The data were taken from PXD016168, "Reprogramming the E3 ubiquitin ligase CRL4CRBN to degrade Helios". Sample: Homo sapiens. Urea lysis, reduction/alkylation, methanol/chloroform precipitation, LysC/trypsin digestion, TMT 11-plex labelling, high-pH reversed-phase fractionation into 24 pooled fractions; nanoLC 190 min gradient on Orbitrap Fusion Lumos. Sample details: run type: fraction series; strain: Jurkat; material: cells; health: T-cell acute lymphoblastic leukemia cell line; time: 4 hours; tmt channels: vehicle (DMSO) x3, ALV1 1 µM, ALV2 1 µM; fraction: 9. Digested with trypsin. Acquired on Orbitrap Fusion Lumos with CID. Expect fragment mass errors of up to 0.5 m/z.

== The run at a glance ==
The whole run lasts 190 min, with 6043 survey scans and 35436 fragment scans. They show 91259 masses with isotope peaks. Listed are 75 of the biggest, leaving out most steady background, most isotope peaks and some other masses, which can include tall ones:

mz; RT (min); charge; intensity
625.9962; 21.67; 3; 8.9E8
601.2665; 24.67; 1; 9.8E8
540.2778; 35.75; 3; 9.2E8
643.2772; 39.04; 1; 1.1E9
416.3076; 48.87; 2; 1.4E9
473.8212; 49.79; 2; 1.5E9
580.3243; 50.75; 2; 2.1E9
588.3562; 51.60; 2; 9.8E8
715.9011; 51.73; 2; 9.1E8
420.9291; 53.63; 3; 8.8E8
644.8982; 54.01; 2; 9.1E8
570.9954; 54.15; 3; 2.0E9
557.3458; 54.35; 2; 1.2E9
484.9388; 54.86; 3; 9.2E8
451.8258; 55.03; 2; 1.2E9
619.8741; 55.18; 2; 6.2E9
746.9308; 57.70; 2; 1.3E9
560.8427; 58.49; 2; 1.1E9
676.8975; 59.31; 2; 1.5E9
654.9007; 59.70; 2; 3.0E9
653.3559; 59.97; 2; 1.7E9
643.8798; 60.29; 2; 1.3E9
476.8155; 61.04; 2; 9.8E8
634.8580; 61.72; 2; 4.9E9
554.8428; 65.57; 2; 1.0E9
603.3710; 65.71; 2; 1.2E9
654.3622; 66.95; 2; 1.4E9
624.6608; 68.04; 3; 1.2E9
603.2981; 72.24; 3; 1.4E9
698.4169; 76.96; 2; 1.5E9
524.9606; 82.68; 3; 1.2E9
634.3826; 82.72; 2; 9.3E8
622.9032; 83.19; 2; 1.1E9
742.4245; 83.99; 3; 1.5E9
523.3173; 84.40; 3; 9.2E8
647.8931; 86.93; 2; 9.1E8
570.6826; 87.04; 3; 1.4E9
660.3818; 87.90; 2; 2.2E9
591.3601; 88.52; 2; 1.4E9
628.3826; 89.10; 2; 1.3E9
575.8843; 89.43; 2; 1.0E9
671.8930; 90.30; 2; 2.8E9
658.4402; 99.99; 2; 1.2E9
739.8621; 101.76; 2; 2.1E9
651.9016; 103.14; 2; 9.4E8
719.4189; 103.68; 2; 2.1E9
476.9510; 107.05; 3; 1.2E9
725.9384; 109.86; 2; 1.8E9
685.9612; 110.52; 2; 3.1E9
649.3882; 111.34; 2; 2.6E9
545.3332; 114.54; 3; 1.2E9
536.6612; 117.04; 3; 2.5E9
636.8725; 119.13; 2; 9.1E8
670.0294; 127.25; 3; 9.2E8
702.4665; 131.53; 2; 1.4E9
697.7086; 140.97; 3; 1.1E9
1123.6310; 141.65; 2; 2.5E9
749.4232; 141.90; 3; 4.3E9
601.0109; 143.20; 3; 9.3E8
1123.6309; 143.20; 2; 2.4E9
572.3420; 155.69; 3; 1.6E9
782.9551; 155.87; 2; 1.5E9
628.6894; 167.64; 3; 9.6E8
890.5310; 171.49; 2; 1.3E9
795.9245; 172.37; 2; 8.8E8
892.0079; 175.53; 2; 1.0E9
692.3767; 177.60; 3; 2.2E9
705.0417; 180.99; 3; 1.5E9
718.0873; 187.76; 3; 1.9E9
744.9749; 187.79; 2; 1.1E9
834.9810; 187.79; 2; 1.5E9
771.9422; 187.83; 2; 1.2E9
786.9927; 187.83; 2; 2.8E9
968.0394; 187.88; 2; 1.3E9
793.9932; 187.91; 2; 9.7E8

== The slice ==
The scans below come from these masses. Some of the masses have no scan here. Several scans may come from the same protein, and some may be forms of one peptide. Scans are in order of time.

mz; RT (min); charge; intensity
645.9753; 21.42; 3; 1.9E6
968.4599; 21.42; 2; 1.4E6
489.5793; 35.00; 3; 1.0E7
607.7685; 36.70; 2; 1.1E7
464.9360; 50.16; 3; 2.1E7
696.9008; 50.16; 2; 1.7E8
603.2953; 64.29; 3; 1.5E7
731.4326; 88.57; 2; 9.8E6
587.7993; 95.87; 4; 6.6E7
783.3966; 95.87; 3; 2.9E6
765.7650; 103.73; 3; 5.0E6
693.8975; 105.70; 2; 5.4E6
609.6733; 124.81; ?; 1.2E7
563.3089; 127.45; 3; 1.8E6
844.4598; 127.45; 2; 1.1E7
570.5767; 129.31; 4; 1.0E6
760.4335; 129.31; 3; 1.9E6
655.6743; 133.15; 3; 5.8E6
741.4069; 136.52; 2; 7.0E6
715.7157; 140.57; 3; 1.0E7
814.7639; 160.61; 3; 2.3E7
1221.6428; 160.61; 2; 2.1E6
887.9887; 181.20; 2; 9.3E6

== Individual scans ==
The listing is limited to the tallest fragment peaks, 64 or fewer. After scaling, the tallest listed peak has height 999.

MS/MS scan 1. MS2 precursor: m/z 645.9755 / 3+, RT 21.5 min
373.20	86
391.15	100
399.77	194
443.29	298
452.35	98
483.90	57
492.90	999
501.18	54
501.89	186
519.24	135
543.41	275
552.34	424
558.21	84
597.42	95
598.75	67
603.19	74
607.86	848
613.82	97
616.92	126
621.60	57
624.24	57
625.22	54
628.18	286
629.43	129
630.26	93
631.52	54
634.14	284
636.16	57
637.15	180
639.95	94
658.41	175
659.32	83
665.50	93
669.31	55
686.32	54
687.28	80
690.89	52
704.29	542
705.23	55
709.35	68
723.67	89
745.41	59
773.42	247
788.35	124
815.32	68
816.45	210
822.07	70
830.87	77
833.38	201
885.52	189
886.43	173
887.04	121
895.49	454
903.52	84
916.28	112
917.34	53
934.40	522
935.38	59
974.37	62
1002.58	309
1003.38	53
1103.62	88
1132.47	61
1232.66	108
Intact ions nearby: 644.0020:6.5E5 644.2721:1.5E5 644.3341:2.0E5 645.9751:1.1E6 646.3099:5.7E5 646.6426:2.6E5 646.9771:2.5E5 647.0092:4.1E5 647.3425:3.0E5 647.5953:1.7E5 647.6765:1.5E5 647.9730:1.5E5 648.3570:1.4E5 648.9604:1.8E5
ID: (tmt)-GQGSVSASVTEGQQN(deam)EQ
ID confidence: 0.95
Source protein: Protein SEC13 homolog (SEC13, P55735)
Fragment matches: 391.15 = y3+ | 519.24 = y4+ | 704.29 = y6+ | 833.38 = y7+ | 934.40 = y8+ | 658.41 = b5+ | 745.41 = b6+ | 816.45 = b7+ | 903.52 = b8+ | 452.35 = b8++ | 1002.58 = b9+ | 501.89 = b9++ | 1103.62 = b10+ | 552.34 = b10++ | 1232.66 = b11+ | 616.92 = b11++ | 709.35 = b13++ | 773.42 = b14++ | 830.87 = b15++ | 895.49 = b16++ | 501.18 = y4-H2O+ | 686.32 = y6-H2O+ | 687.28 = y6-NH3+ | 815.32 = y7-H2O+ | 885.52 = b8-H2O+ | 443.29 = b8-H2O++ | 492.90 = b9-H2O++ | 543.41 = b10-H2O++ | 607.86 = b11-H2O++ | 822.07 = b15-H2O++ | 373.20 = y3-H2O+ or b6++ | 659.32 = b5+ 13C | 705.23 = y6+ 13C | 935.38 = y8+ 13C | 1003.38 = b9+ 13C

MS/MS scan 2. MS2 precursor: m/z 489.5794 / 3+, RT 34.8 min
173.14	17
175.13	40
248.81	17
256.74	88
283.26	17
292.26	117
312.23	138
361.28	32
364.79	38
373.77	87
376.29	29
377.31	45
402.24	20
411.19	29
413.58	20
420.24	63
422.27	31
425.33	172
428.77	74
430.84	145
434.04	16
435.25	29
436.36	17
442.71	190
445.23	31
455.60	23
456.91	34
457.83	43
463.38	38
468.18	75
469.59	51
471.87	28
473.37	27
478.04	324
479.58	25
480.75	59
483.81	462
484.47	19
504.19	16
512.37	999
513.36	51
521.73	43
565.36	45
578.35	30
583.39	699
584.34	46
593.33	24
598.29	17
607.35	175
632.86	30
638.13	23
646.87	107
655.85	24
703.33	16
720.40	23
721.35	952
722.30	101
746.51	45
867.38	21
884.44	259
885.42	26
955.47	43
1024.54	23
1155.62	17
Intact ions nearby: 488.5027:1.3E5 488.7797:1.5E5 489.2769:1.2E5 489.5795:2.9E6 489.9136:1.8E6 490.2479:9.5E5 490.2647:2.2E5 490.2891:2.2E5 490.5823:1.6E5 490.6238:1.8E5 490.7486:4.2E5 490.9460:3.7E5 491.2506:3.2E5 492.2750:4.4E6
ID: (tmt)-FDDNYASLHR
ID confidence: 0.99
Source protein: DNA dC->dU-editing enzyme APOBEC-3D (APOBEC3D, Q96AK3)
Fragment matches: 175.13 = y1+ | 312.23 = y2+ | 425.33 = y3+ | 512.37 = y4+ | 256.74 = y4++ | 583.39 = y5+ | 292.26 = y5++ | 746.51 = y6+ | 373.77 = y6++ | 430.84 = y7++ | 377.31 = b1+ | 607.35 = b3+ | 721.35 = b4+ | 884.44 = b5+ | 442.71 = b5++ | 955.47 = b6+ | 478.04 = b6++ | 521.73 = b7++ | 1155.62 = b8+ | 578.35 = b8++ | 646.87 = b9++ | 565.36 = y5-H2O+ | 867.38 = b5-NH3+ | 1024.54 = b7-H2O+ | 483.81 = p-H2O+++ | 513.36 = y4+ 13C | 584.34 = y5+ 13C | 722.30 = b4+ 13C | 885.42 = b5+ 13C

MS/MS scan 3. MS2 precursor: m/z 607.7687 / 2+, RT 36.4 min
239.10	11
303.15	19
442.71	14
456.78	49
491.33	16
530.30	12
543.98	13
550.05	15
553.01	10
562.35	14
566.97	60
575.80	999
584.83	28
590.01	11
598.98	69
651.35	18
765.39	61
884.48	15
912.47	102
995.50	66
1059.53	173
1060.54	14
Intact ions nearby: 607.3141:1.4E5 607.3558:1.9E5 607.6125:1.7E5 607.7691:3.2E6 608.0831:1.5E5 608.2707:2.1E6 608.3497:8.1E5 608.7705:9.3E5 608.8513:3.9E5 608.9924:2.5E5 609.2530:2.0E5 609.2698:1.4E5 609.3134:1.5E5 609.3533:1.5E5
ID: (tmt)-GGFC(cam)NFM(ox)H
ID confidence: 0.99
Source protein: Splicing factor U2AF 35 kDa subunit (U2AF1, Q01081) (or a close relative)
Fragment matches: 303.15 = y2+ | 491.33 = b3+ | 651.35 = b4+ | 765.39 = b5+ | 912.47 = b6+ | 1059.53 = b7+ | 598.98 = p-H2O++ | 1060.54 = b7+ 13C

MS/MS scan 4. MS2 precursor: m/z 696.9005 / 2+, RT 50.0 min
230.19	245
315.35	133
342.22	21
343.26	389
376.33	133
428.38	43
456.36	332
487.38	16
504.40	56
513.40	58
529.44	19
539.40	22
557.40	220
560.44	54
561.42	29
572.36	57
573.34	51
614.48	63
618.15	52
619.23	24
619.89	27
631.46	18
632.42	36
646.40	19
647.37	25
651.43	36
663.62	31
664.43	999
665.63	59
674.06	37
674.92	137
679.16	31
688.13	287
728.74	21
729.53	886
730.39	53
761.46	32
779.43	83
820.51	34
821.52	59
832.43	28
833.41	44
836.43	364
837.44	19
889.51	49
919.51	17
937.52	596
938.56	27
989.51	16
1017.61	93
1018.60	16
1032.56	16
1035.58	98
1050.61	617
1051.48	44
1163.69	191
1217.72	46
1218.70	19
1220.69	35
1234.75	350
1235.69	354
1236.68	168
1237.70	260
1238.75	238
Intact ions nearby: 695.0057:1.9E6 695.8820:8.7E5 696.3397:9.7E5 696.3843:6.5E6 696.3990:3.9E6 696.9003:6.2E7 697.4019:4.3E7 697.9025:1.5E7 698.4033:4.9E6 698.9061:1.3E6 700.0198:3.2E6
ID: (tmt)-LLTGDC(cam)QK(tmt)
ID confidence: 0.99
Source protein: Glutamate-rich WD repeat-containing protein 1 (GRWD1, Q9BQ67)
Fragment matches: 376.33 = y1+ | 504.40 = y2+ | 664.43 = y3+ | 779.43 = y4+ | 836.43 = y5+ | 937.52 = y6+ | 1050.61 = y7+ | 343.26 = b1+ | 456.36 = b2+ | 557.40 = b3+ | 614.48 = b4+ | 729.53 = b5+ | 889.51 = b6+ | 1017.61 = b7+ | 487.38 = y2-NH3+ | 646.40 = y3-H2O+ | 647.37 = y3-NH3+ | 761.46 = y4-H2O+ | 919.51 = y6-H2O+ | 1032.56 = y7-H2O+ | 539.40 = b3-H2O+ | 315.35 = a1+ | 428.38 = a2+ | 529.44 = a3+ | 688.13 = p-H2O++ | 665.63 = y3+ 13C | 730.39 = b5+ 13C | 837.44 = y5+ 13C | 938.56 = y6+ 13C | 1018.60 = b7+ 13C | 1051.48 = y7+ 13C

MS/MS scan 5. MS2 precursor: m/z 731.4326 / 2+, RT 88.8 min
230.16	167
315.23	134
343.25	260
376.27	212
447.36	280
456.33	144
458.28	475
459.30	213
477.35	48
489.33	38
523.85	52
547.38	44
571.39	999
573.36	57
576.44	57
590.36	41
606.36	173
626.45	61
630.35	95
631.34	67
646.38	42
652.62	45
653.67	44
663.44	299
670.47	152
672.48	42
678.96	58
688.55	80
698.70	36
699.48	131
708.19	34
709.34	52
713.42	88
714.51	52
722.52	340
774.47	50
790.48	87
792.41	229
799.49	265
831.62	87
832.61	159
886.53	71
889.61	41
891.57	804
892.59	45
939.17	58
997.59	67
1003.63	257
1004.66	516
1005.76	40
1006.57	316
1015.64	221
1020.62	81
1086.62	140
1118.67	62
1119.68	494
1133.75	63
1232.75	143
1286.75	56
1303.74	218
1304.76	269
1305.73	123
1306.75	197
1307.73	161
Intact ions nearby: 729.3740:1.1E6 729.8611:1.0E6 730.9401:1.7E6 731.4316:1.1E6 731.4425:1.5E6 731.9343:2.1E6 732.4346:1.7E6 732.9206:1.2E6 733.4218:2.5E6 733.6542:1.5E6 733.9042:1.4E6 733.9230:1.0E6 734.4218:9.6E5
ID: (tmt)-LLDVESEAK(tmt)
ID confidence: 0.99
Source protein: Treslin (TICRR, Q7Z2Z1)
Fragment matches: 376.27 = y1+ | 447.36 = y2+ | 576.44 = y3+ | 663.44 = y4+ | 792.41 = y5+ | 891.57 = y6+ | 1006.57 = y7+ | 1119.68 = y8+ | 343.25 = b1+ | 456.33 = b2+ | 571.39 = b3+ | 670.47 = b4+ | 799.49 = b5+ | 886.53 = b6+ | 1015.64 = b7+ | 1086.62 = b8+ | 646.38 = y4-NH3+ | 774.47 = y5-H2O+ | 997.59 = b7-H2O+ | 315.23 = a1+ | 722.52 = p-H2O++ | 892.59 = y6+ 13C

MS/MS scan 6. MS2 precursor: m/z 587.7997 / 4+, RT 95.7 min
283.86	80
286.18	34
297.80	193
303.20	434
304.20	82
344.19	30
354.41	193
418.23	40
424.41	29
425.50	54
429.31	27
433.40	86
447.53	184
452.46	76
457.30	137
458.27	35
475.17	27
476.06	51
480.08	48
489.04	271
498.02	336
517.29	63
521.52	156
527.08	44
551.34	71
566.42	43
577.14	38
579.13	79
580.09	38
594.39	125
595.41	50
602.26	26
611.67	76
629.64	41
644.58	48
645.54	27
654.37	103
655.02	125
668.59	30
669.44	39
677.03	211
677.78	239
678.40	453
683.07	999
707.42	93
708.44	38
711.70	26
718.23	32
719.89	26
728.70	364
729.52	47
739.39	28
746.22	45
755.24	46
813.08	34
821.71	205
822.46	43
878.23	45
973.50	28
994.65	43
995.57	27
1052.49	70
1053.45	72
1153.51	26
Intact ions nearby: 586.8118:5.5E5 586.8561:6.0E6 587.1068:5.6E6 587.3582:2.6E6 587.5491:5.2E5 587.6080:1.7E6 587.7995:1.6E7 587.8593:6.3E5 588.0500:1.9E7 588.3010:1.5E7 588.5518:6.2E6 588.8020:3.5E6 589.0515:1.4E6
ID: (tmt)-NIHLWTPTDGGSWHVDQR
ID confidence: 0.99
Source protein: Glutamate-rich WD repeat-containing protein 1 (GRWD1, Q9BQ67)
Fragment matches: 303.20 = y2+ | 418.23 = y3+ | 517.29 = y4+ | 654.37 = y5+ | 521.52 = y9++ | 677.78 = y12++ | 728.70 = y13++ | 821.71 = y14++ | 344.19 = b1+ | 457.30 = b2+ | 594.39 = b3+ | 297.80 = b3++ | 707.42 = b4+ | 354.41 = b4++ | 447.53 = b5++ | 994.65 = b6+ | 498.02 = b6++ | 683.07 = b10++ | 286.18 = y2-NH3+ | 822.46 = y6-H2O+ | 489.04 = b6-H2O++ | 429.31 = a2+ | 566.42 = a3+ | 458.27 = b2+ 13C | 595.41 = b3+ 13C | 708.44 = b4+ 13C | 995.57 = b6+ 13C

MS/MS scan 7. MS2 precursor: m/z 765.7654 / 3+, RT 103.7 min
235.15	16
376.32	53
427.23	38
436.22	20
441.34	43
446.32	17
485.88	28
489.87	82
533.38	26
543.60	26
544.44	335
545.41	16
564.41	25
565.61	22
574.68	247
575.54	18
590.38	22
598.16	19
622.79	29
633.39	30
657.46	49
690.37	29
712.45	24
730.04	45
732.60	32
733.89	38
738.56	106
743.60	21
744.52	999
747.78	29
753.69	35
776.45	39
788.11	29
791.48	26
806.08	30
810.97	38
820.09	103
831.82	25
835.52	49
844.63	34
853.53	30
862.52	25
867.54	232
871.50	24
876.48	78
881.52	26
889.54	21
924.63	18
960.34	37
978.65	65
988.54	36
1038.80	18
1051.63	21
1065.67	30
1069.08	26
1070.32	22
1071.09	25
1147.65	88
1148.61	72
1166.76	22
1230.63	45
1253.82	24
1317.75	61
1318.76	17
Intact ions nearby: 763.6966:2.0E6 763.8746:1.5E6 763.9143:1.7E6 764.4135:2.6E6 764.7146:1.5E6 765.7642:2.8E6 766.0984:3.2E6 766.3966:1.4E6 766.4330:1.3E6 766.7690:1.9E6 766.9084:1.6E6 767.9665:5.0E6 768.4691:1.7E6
ID: (tmt)-M(ox)VNPTTVLESPHSLPAK(tmt)
ID confidence: 0.99
Source protein: E3 ubiquitin-protein ligase HUWE1 (HUWE1, Q7Z6Z7)
Fragment matches: 376.32 = y1+ | 544.44 = y3+ | 657.46 = y4+ | 744.52 = y5+ | 881.52 = y6+ | 441.34 = y6++ | 978.65 = y7+ | 489.87 = y7++ | 1065.67 = y8+ | 533.38 = y8++ | 853.53 = y14++ | 590.38 = b3+ | 889.54 = b6+ | 988.54 = b7+ | 1230.63 = b9+ | 1317.75 = b10+ | 776.45 = b12++ | 820.09 = b13++ | 876.48 = b14++ | 871.50 = b6-H2O+ | 867.54 = b14-H2O++ | 545.41 = y3+ 13C | 1318.76 = b10+ 13C

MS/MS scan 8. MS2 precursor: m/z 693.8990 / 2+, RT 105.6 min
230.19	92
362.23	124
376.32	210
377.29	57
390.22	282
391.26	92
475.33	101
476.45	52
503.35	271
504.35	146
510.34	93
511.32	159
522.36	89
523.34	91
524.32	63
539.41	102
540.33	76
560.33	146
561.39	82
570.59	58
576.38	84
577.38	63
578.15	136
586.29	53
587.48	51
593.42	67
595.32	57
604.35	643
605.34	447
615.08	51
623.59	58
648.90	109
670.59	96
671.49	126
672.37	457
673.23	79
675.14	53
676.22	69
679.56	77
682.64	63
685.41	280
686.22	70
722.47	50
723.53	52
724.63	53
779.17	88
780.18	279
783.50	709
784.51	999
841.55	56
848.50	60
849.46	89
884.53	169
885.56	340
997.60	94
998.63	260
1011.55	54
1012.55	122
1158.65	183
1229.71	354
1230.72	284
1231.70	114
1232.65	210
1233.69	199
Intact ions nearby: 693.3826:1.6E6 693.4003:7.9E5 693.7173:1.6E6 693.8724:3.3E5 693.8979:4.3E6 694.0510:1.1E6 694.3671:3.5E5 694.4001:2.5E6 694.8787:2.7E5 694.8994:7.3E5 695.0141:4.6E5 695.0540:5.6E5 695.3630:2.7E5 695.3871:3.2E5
ID: (tmt)-C(cam)LTPFYK(tmt)
ID confidence: 0.99
Source protein: ATP-dependent DNA helicase Q5 (RECQL5, O94762)
Fragment matches: 376.32 = y1+ | 539.41 = y2+ | 783.50 = y4+ | 884.53 = y5+ | 997.60 = y6+ | 390.22 = b1+ | 503.35 = b2+ | 604.35 = b3+ | 848.50 = b5+ | 1011.55 = b6+ | 522.36 = y2-NH3+ | 586.29 = b3-H2O+ | 362.23 = a1+ | 475.33 = a2+ | 576.38 = a3+ | 377.29 = y1+ 13C | 391.26 = b1+ 13C

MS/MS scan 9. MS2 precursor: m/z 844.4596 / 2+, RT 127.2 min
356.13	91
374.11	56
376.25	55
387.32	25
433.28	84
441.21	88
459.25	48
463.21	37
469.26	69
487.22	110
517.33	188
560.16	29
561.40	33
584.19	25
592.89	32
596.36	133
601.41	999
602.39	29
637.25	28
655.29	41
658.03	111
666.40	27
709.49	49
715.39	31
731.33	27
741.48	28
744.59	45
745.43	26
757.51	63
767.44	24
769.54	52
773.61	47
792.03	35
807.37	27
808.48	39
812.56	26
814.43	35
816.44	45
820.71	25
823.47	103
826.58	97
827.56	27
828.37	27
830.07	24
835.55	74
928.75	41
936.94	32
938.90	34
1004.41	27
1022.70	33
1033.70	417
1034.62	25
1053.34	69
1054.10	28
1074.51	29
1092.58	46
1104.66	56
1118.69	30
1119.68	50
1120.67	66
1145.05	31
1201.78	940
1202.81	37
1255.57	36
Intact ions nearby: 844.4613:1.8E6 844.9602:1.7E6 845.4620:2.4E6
ID: EEDIPAPLNLYGK(tmt)
ID confidence: 0.99
Source protein: Methionine adenosyltransferase 2 subunit beta (MAT2B, Q9NZL9)
Fragment matches: 376.25 = y1+ | 433.28 = y2+ | 596.36 = y3+ | 709.49 = y4+ | 823.47 = y5+ | 1033.70 = y7+ | 517.33 = y7++ | 1104.66 = y8+ | 1201.78 = y9+ | 601.41 = y9++ | 658.03 = y10++ | 715.39 = y11++ | 374.11 = b3+ | 487.22 = b4+ | 584.19 = b5+ | 655.29 = b6+ | 1092.58 = b10+ | 1255.57 = b11+ | 356.13 = b3-H2O+ | 637.25 = b6-H2O+ | 1074.51 = b10-H2O+ | 459.25 = a4+ | 1034.62 = y7+ 13C | 1202.81 = y9+ 13C

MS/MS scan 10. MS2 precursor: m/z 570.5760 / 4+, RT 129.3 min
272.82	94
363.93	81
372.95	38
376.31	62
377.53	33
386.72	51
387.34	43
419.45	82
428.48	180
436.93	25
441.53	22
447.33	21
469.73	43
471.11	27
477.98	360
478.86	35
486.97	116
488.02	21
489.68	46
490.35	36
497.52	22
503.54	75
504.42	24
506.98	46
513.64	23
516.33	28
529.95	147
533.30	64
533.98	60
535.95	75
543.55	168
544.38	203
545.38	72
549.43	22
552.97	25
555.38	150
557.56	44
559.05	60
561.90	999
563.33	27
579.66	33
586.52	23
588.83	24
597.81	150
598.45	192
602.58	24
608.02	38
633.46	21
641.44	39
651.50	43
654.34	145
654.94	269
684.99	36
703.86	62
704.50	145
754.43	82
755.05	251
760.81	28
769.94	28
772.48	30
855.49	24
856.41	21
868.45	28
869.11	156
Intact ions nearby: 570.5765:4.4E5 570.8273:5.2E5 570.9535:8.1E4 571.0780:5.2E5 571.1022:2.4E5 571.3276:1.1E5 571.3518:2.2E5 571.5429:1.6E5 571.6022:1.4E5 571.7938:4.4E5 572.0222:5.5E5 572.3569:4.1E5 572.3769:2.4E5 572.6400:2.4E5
ID: (tmt)-MVNPTTVLESPHSLPAK(tmt)
ID confidence: 0.99
Source protein: E3 ubiquitin-protein ligase HUWE1 (HUWE1, Q7Z6Z7)
Fragment matches: 376.31 = y1+ | 447.33 = y2+ | 544.38 = y3+ | 272.82 = y3++ | 597.81 = y9++ | 772.48 = b5+ | 486.97 = b7++ | 543.55 = b8++ | 654.34 = y10++ or b4-NH3+ | 754.43 = y12++ or b5-H2O+ | 545.38 = y3+ 13C

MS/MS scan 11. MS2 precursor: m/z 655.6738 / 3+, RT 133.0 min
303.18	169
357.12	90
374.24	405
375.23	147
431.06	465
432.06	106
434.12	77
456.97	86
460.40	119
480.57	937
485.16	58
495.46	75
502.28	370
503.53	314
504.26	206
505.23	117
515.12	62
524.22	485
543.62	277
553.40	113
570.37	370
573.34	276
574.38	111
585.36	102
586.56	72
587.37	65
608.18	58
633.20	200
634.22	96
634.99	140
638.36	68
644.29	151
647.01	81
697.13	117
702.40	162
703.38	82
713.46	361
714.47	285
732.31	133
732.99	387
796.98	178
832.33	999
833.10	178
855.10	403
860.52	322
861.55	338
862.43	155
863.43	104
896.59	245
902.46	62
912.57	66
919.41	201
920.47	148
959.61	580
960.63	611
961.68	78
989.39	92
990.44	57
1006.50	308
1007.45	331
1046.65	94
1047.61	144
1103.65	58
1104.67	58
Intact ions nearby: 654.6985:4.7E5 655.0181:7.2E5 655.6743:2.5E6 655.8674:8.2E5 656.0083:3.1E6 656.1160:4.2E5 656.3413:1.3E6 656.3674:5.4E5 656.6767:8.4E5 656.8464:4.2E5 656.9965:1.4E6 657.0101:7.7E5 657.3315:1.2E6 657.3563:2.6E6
ID: (tmt)-ELLQFVSGC(cam)EAQAQR
ID confidence: 0.99
Source protein: Treslin (TICRR, Q7Z2Z1)
Fragment matches: 303.18 = y2+ | 374.24 = y3+ | 502.28 = y4+ | 573.34 = y5+ | 702.40 = y6+ | 919.41 = y8+ | 460.40 = y8++ | 1006.50 = y9+ | 553.40 = y10++ | 585.36 = b3+ | 713.46 = b4+ | 860.52 = b5+ | 959.61 = b6+ | 1046.65 = b7+ | 524.22 = b7++ | 1103.65 = b8+ | 697.13 = b10++ | 732.31 = b11++ | 832.33 = b13++ | 902.46 = y8-NH3+ | 989.39 = y9-NH3+ | 375.23 = y3+ 13C | 574.38 = y5+ 13C | 703.38 = y6+ 13C | 920.47 = y8+ 13C | 990.44 = y9-NH3+ 13C

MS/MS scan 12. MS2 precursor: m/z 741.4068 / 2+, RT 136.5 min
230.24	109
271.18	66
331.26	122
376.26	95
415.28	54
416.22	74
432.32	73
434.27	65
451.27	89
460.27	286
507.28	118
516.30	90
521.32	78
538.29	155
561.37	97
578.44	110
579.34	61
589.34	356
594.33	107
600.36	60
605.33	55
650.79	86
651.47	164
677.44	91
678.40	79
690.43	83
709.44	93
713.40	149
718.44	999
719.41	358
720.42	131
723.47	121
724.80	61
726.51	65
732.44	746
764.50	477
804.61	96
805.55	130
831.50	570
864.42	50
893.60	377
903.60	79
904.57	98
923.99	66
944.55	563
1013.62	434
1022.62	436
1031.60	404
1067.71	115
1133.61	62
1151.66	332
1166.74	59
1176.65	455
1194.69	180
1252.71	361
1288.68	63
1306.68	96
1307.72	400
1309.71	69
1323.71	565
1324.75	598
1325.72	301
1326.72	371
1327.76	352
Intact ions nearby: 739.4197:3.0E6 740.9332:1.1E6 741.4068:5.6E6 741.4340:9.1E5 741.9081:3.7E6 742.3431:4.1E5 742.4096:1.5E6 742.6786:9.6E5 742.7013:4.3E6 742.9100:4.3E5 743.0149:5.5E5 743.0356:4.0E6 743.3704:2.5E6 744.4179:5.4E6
ID: (tmt)-TEEELLSYIR
ID confidence: 0.99
Source protein: Treslin (TICRR, Q7Z2Z1)
Fragment matches: 451.27 = y3+ | 538.29 = y4+ | 651.47 = y5+ | 764.50 = y6+ | 893.60 = y7+ | 1022.62 = y8+ | 1151.66 = y9+ | 331.26 = b1+ | 460.27 = b2+ | 589.34 = b3+ | 718.44 = b4+ | 831.50 = b5+ | 944.55 = b6+ | 1031.60 = b7+ | 1194.69 = b8+ | 1307.72 = b9+ | 271.18 = y2-NH3+ | 434.27 = y3-NH3+ | 521.32 = y4-NH3+ | 1133.61 = y9-H2O+ | 1013.62 = b7-H2O+ | 1176.65 = b8-H2O+ | 432.32 = a2+ | 561.37 = a3+ | 690.43 = a4+ | 1166.74 = a8+ | 732.44 = p-H2O++ | 719.41 = b4+ 13C

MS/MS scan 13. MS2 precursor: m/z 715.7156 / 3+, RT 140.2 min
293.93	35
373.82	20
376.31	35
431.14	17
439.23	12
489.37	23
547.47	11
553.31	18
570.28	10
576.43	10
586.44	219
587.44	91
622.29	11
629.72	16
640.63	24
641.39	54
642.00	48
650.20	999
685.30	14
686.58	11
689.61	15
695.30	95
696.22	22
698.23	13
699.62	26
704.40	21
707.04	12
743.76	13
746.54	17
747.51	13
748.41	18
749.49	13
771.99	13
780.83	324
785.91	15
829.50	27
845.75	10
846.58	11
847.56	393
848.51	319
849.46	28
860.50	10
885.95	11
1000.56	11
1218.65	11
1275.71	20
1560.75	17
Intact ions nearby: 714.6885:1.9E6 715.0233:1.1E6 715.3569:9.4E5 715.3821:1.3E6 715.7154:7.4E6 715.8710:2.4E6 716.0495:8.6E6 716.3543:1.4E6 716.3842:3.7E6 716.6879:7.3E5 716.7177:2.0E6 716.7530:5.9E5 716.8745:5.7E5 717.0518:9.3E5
ID: (tmt)-IEEFVPPDENC(cam)PLK(tmt)
ID confidence: 0.99
Source protein: ATP-dependent DNA helicase Q5 (RECQL5, O94762)
Fragment matches: 376.31 = y1+ | 489.37 = y2+ | 586.44 = y3+ | 293.93 = y3++ | 650.20 = y9++ | 699.62 = y10++ | 847.56 = b5+ | 780.83 = b11++ | 829.50 = b5-H2O+ | 587.44 = y3+ 13C

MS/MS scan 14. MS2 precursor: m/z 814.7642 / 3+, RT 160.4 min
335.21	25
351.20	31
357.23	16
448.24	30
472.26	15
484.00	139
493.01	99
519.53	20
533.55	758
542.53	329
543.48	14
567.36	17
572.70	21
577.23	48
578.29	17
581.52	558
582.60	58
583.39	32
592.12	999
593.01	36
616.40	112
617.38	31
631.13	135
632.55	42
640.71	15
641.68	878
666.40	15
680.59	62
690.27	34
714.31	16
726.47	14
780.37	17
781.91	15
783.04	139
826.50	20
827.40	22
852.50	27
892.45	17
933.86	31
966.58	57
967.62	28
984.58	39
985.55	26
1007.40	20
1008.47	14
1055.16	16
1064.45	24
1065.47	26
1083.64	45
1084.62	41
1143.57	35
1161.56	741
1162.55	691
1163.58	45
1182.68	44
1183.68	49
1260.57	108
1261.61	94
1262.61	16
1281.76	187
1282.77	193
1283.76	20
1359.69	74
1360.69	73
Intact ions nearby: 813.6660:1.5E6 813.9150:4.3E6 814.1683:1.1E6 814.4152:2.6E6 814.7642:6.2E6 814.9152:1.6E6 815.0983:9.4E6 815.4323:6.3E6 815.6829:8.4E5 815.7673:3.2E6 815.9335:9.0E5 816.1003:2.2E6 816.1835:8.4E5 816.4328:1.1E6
ID: (tmt)-EASVPLGTVVVPGDSDLELC(cam)R
ID confidence: 0.99
Source protein: Diacylglycerol kinase zeta (DGKZ, Q13574)
Fragment matches: 335.21 = y2+ | 448.24 = y3+ | 577.23 = y4+ | 892.45 = y7+ | 1064.45 = y9+ | 1161.56 = y10+ | 581.52 = y10++ | 1260.57 = y11+ | 631.13 = y11++ | 1359.69 = y12+ | 680.59 = y12++ | 616.40 = b4+ | 826.50 = b6+ | 984.58 = b8+ | 493.01 = b8++ | 1083.64 = b9+ | 542.53 = b9++ | 1182.68 = b10+ | 592.12 = b10++ | 1281.76 = b11+ | 641.68 = b11++ | 1143.57 = y10-H2O+ | 966.58 = b8-H2O+ | 632.55 = b11-H2O++ | 578.29 = y4+ 13C | 617.38 = b4+ 13C | 967.62 = b8-H2O+ 13C | 985.55 = b8+ 13C | 1261.61 = y11+ 13C | 1360.69 = y12+ 13C

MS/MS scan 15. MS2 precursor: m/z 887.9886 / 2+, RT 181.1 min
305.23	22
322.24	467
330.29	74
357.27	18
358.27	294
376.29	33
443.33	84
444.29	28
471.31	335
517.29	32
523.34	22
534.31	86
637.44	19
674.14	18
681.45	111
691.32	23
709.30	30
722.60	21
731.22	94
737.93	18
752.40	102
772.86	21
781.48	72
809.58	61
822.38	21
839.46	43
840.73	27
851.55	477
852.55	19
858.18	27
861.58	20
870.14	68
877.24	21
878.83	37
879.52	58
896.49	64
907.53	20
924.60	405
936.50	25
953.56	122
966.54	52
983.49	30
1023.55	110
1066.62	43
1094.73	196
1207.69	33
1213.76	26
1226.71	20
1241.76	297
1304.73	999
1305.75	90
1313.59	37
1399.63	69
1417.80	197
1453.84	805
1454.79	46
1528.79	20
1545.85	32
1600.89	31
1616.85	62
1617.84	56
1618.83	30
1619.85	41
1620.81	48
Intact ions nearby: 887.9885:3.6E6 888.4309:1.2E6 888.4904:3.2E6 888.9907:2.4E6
ID: (tmt)-QIPLQDVAFPDFR
ID confidence: 0.99
Source protein: Slit homolog 1 protein (SLIT1, O75093)
Fragment matches: 322.24 = y2+ | 534.31 = y4+ | 752.40 = y6+ | 851.55 = y7+ | 966.54 = y8+ | 1207.69 = y10+ | 1304.73 = y11+ | 1417.80 = y12+ | 358.27 = b1+ | 471.31 = b2+ | 809.58 = b5+ | 924.60 = b6+ | 1023.55 = b7+ | 1094.73 = b8+ | 1241.76 = b9+ | 1453.84 = b11+ | 1600.89 = b12+ | 305.23 = y2-NH3+ | 517.29 = y4-NH3+ | 907.53 = b6-NH3+ | 330.29 = a1+ | 443.33 = a2+ | 781.48 = a5+ | 1066.62 = a8+ | 1213.76 = a9+ | 681.45 = y5+ or b4+ | 852.55 = y7+ 13C | 1305.75 = y11+ 13C | 1454.79 = b11+ 13C

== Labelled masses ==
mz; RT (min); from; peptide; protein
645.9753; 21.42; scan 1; (tmt)-GQGSVSASVTEGQQN(deam)EQ; SEC13
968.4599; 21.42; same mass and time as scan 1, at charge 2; (tmt)-GQGSVSASVTEGQQN(deam)EQ; SEC13
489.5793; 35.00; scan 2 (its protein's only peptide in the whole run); (tmt)-FDDNYASLHR; APOBEC3D (rests on one peptide)
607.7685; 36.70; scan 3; (tmt)-GGFC(cam)NFM(ox)H; U2AF1 (or a close relative)
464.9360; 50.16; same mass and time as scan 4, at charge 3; (tmt)-LLTGDC(cam)QK(tmt); GRWD1
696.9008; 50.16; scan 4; (tmt)-LLTGDC(cam)QK(tmt); GRWD1
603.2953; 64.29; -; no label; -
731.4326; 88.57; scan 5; (tmt)-LLDVESEAK(tmt); TICRR
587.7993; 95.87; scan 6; (tmt)-NIHLWTPTDGGSWHVDQR; GRWD1
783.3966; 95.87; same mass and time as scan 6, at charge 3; (tmt)-NIHLWTPTDGGSWHVDQR; GRWD1
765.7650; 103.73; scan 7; (tmt)-M(ox)VNPTTVLESPHSLPAK(tmt); HUWE1
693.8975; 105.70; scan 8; (tmt)-C(cam)LTPFYK(tmt); RECQL5
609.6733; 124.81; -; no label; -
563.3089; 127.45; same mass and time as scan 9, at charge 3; EEDIPAPLNLYGK(tmt); MAT2B
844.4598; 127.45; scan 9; EEDIPAPLNLYGK(tmt); MAT2B
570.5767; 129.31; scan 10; (tmt)-MVNPTTVLESPHSLPAK(tmt); HUWE1
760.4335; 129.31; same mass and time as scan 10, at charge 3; (tmt)-MVNPTTVLESPHSLPAK(tmt); HUWE1
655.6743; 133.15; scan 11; (tmt)-ELLQFVSGC(cam)EAQAQR; TICRR
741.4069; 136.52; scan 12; (tmt)-TEEELLSYIR; TICRR
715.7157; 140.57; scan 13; (tmt)-IEEFVPPDENC(cam)PLK(tmt); RECQL5
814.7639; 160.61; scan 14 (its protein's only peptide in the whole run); (tmt)-EASVPLGTVVVPGDSDLELC(cam)R; DGKZ (rests on one peptide)
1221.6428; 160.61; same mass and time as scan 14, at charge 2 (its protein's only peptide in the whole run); (tmt)-EASVPLGTVVVPGDSDLELC(cam)R; DGKZ (rests on one peptide)
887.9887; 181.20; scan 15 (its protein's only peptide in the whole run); (tmt)-QIPLQDVAFPDFR; SLIT1 (rests on one peptide)

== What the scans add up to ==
- Scans 4 and 6: 2 peptides of Glutamate-rich WD repeat-containing protein 1 (GRWD1, Q9BQ67). These scans cover residues 230-255 of its 446 residues.
- Scans 5, 11 and 12: 3 peptides of Treslin (TICRR, Q7Z2Z1). These scans cover residues 133-141, 166-180 and 637-646 of its 1910 residues.
- Scans 8 and 13: 2 peptides of ATP-dependent DNA helicase Q5 (RECQL5, O94762). These scans cover residues 522-535 and 922-928 of its 991 residues.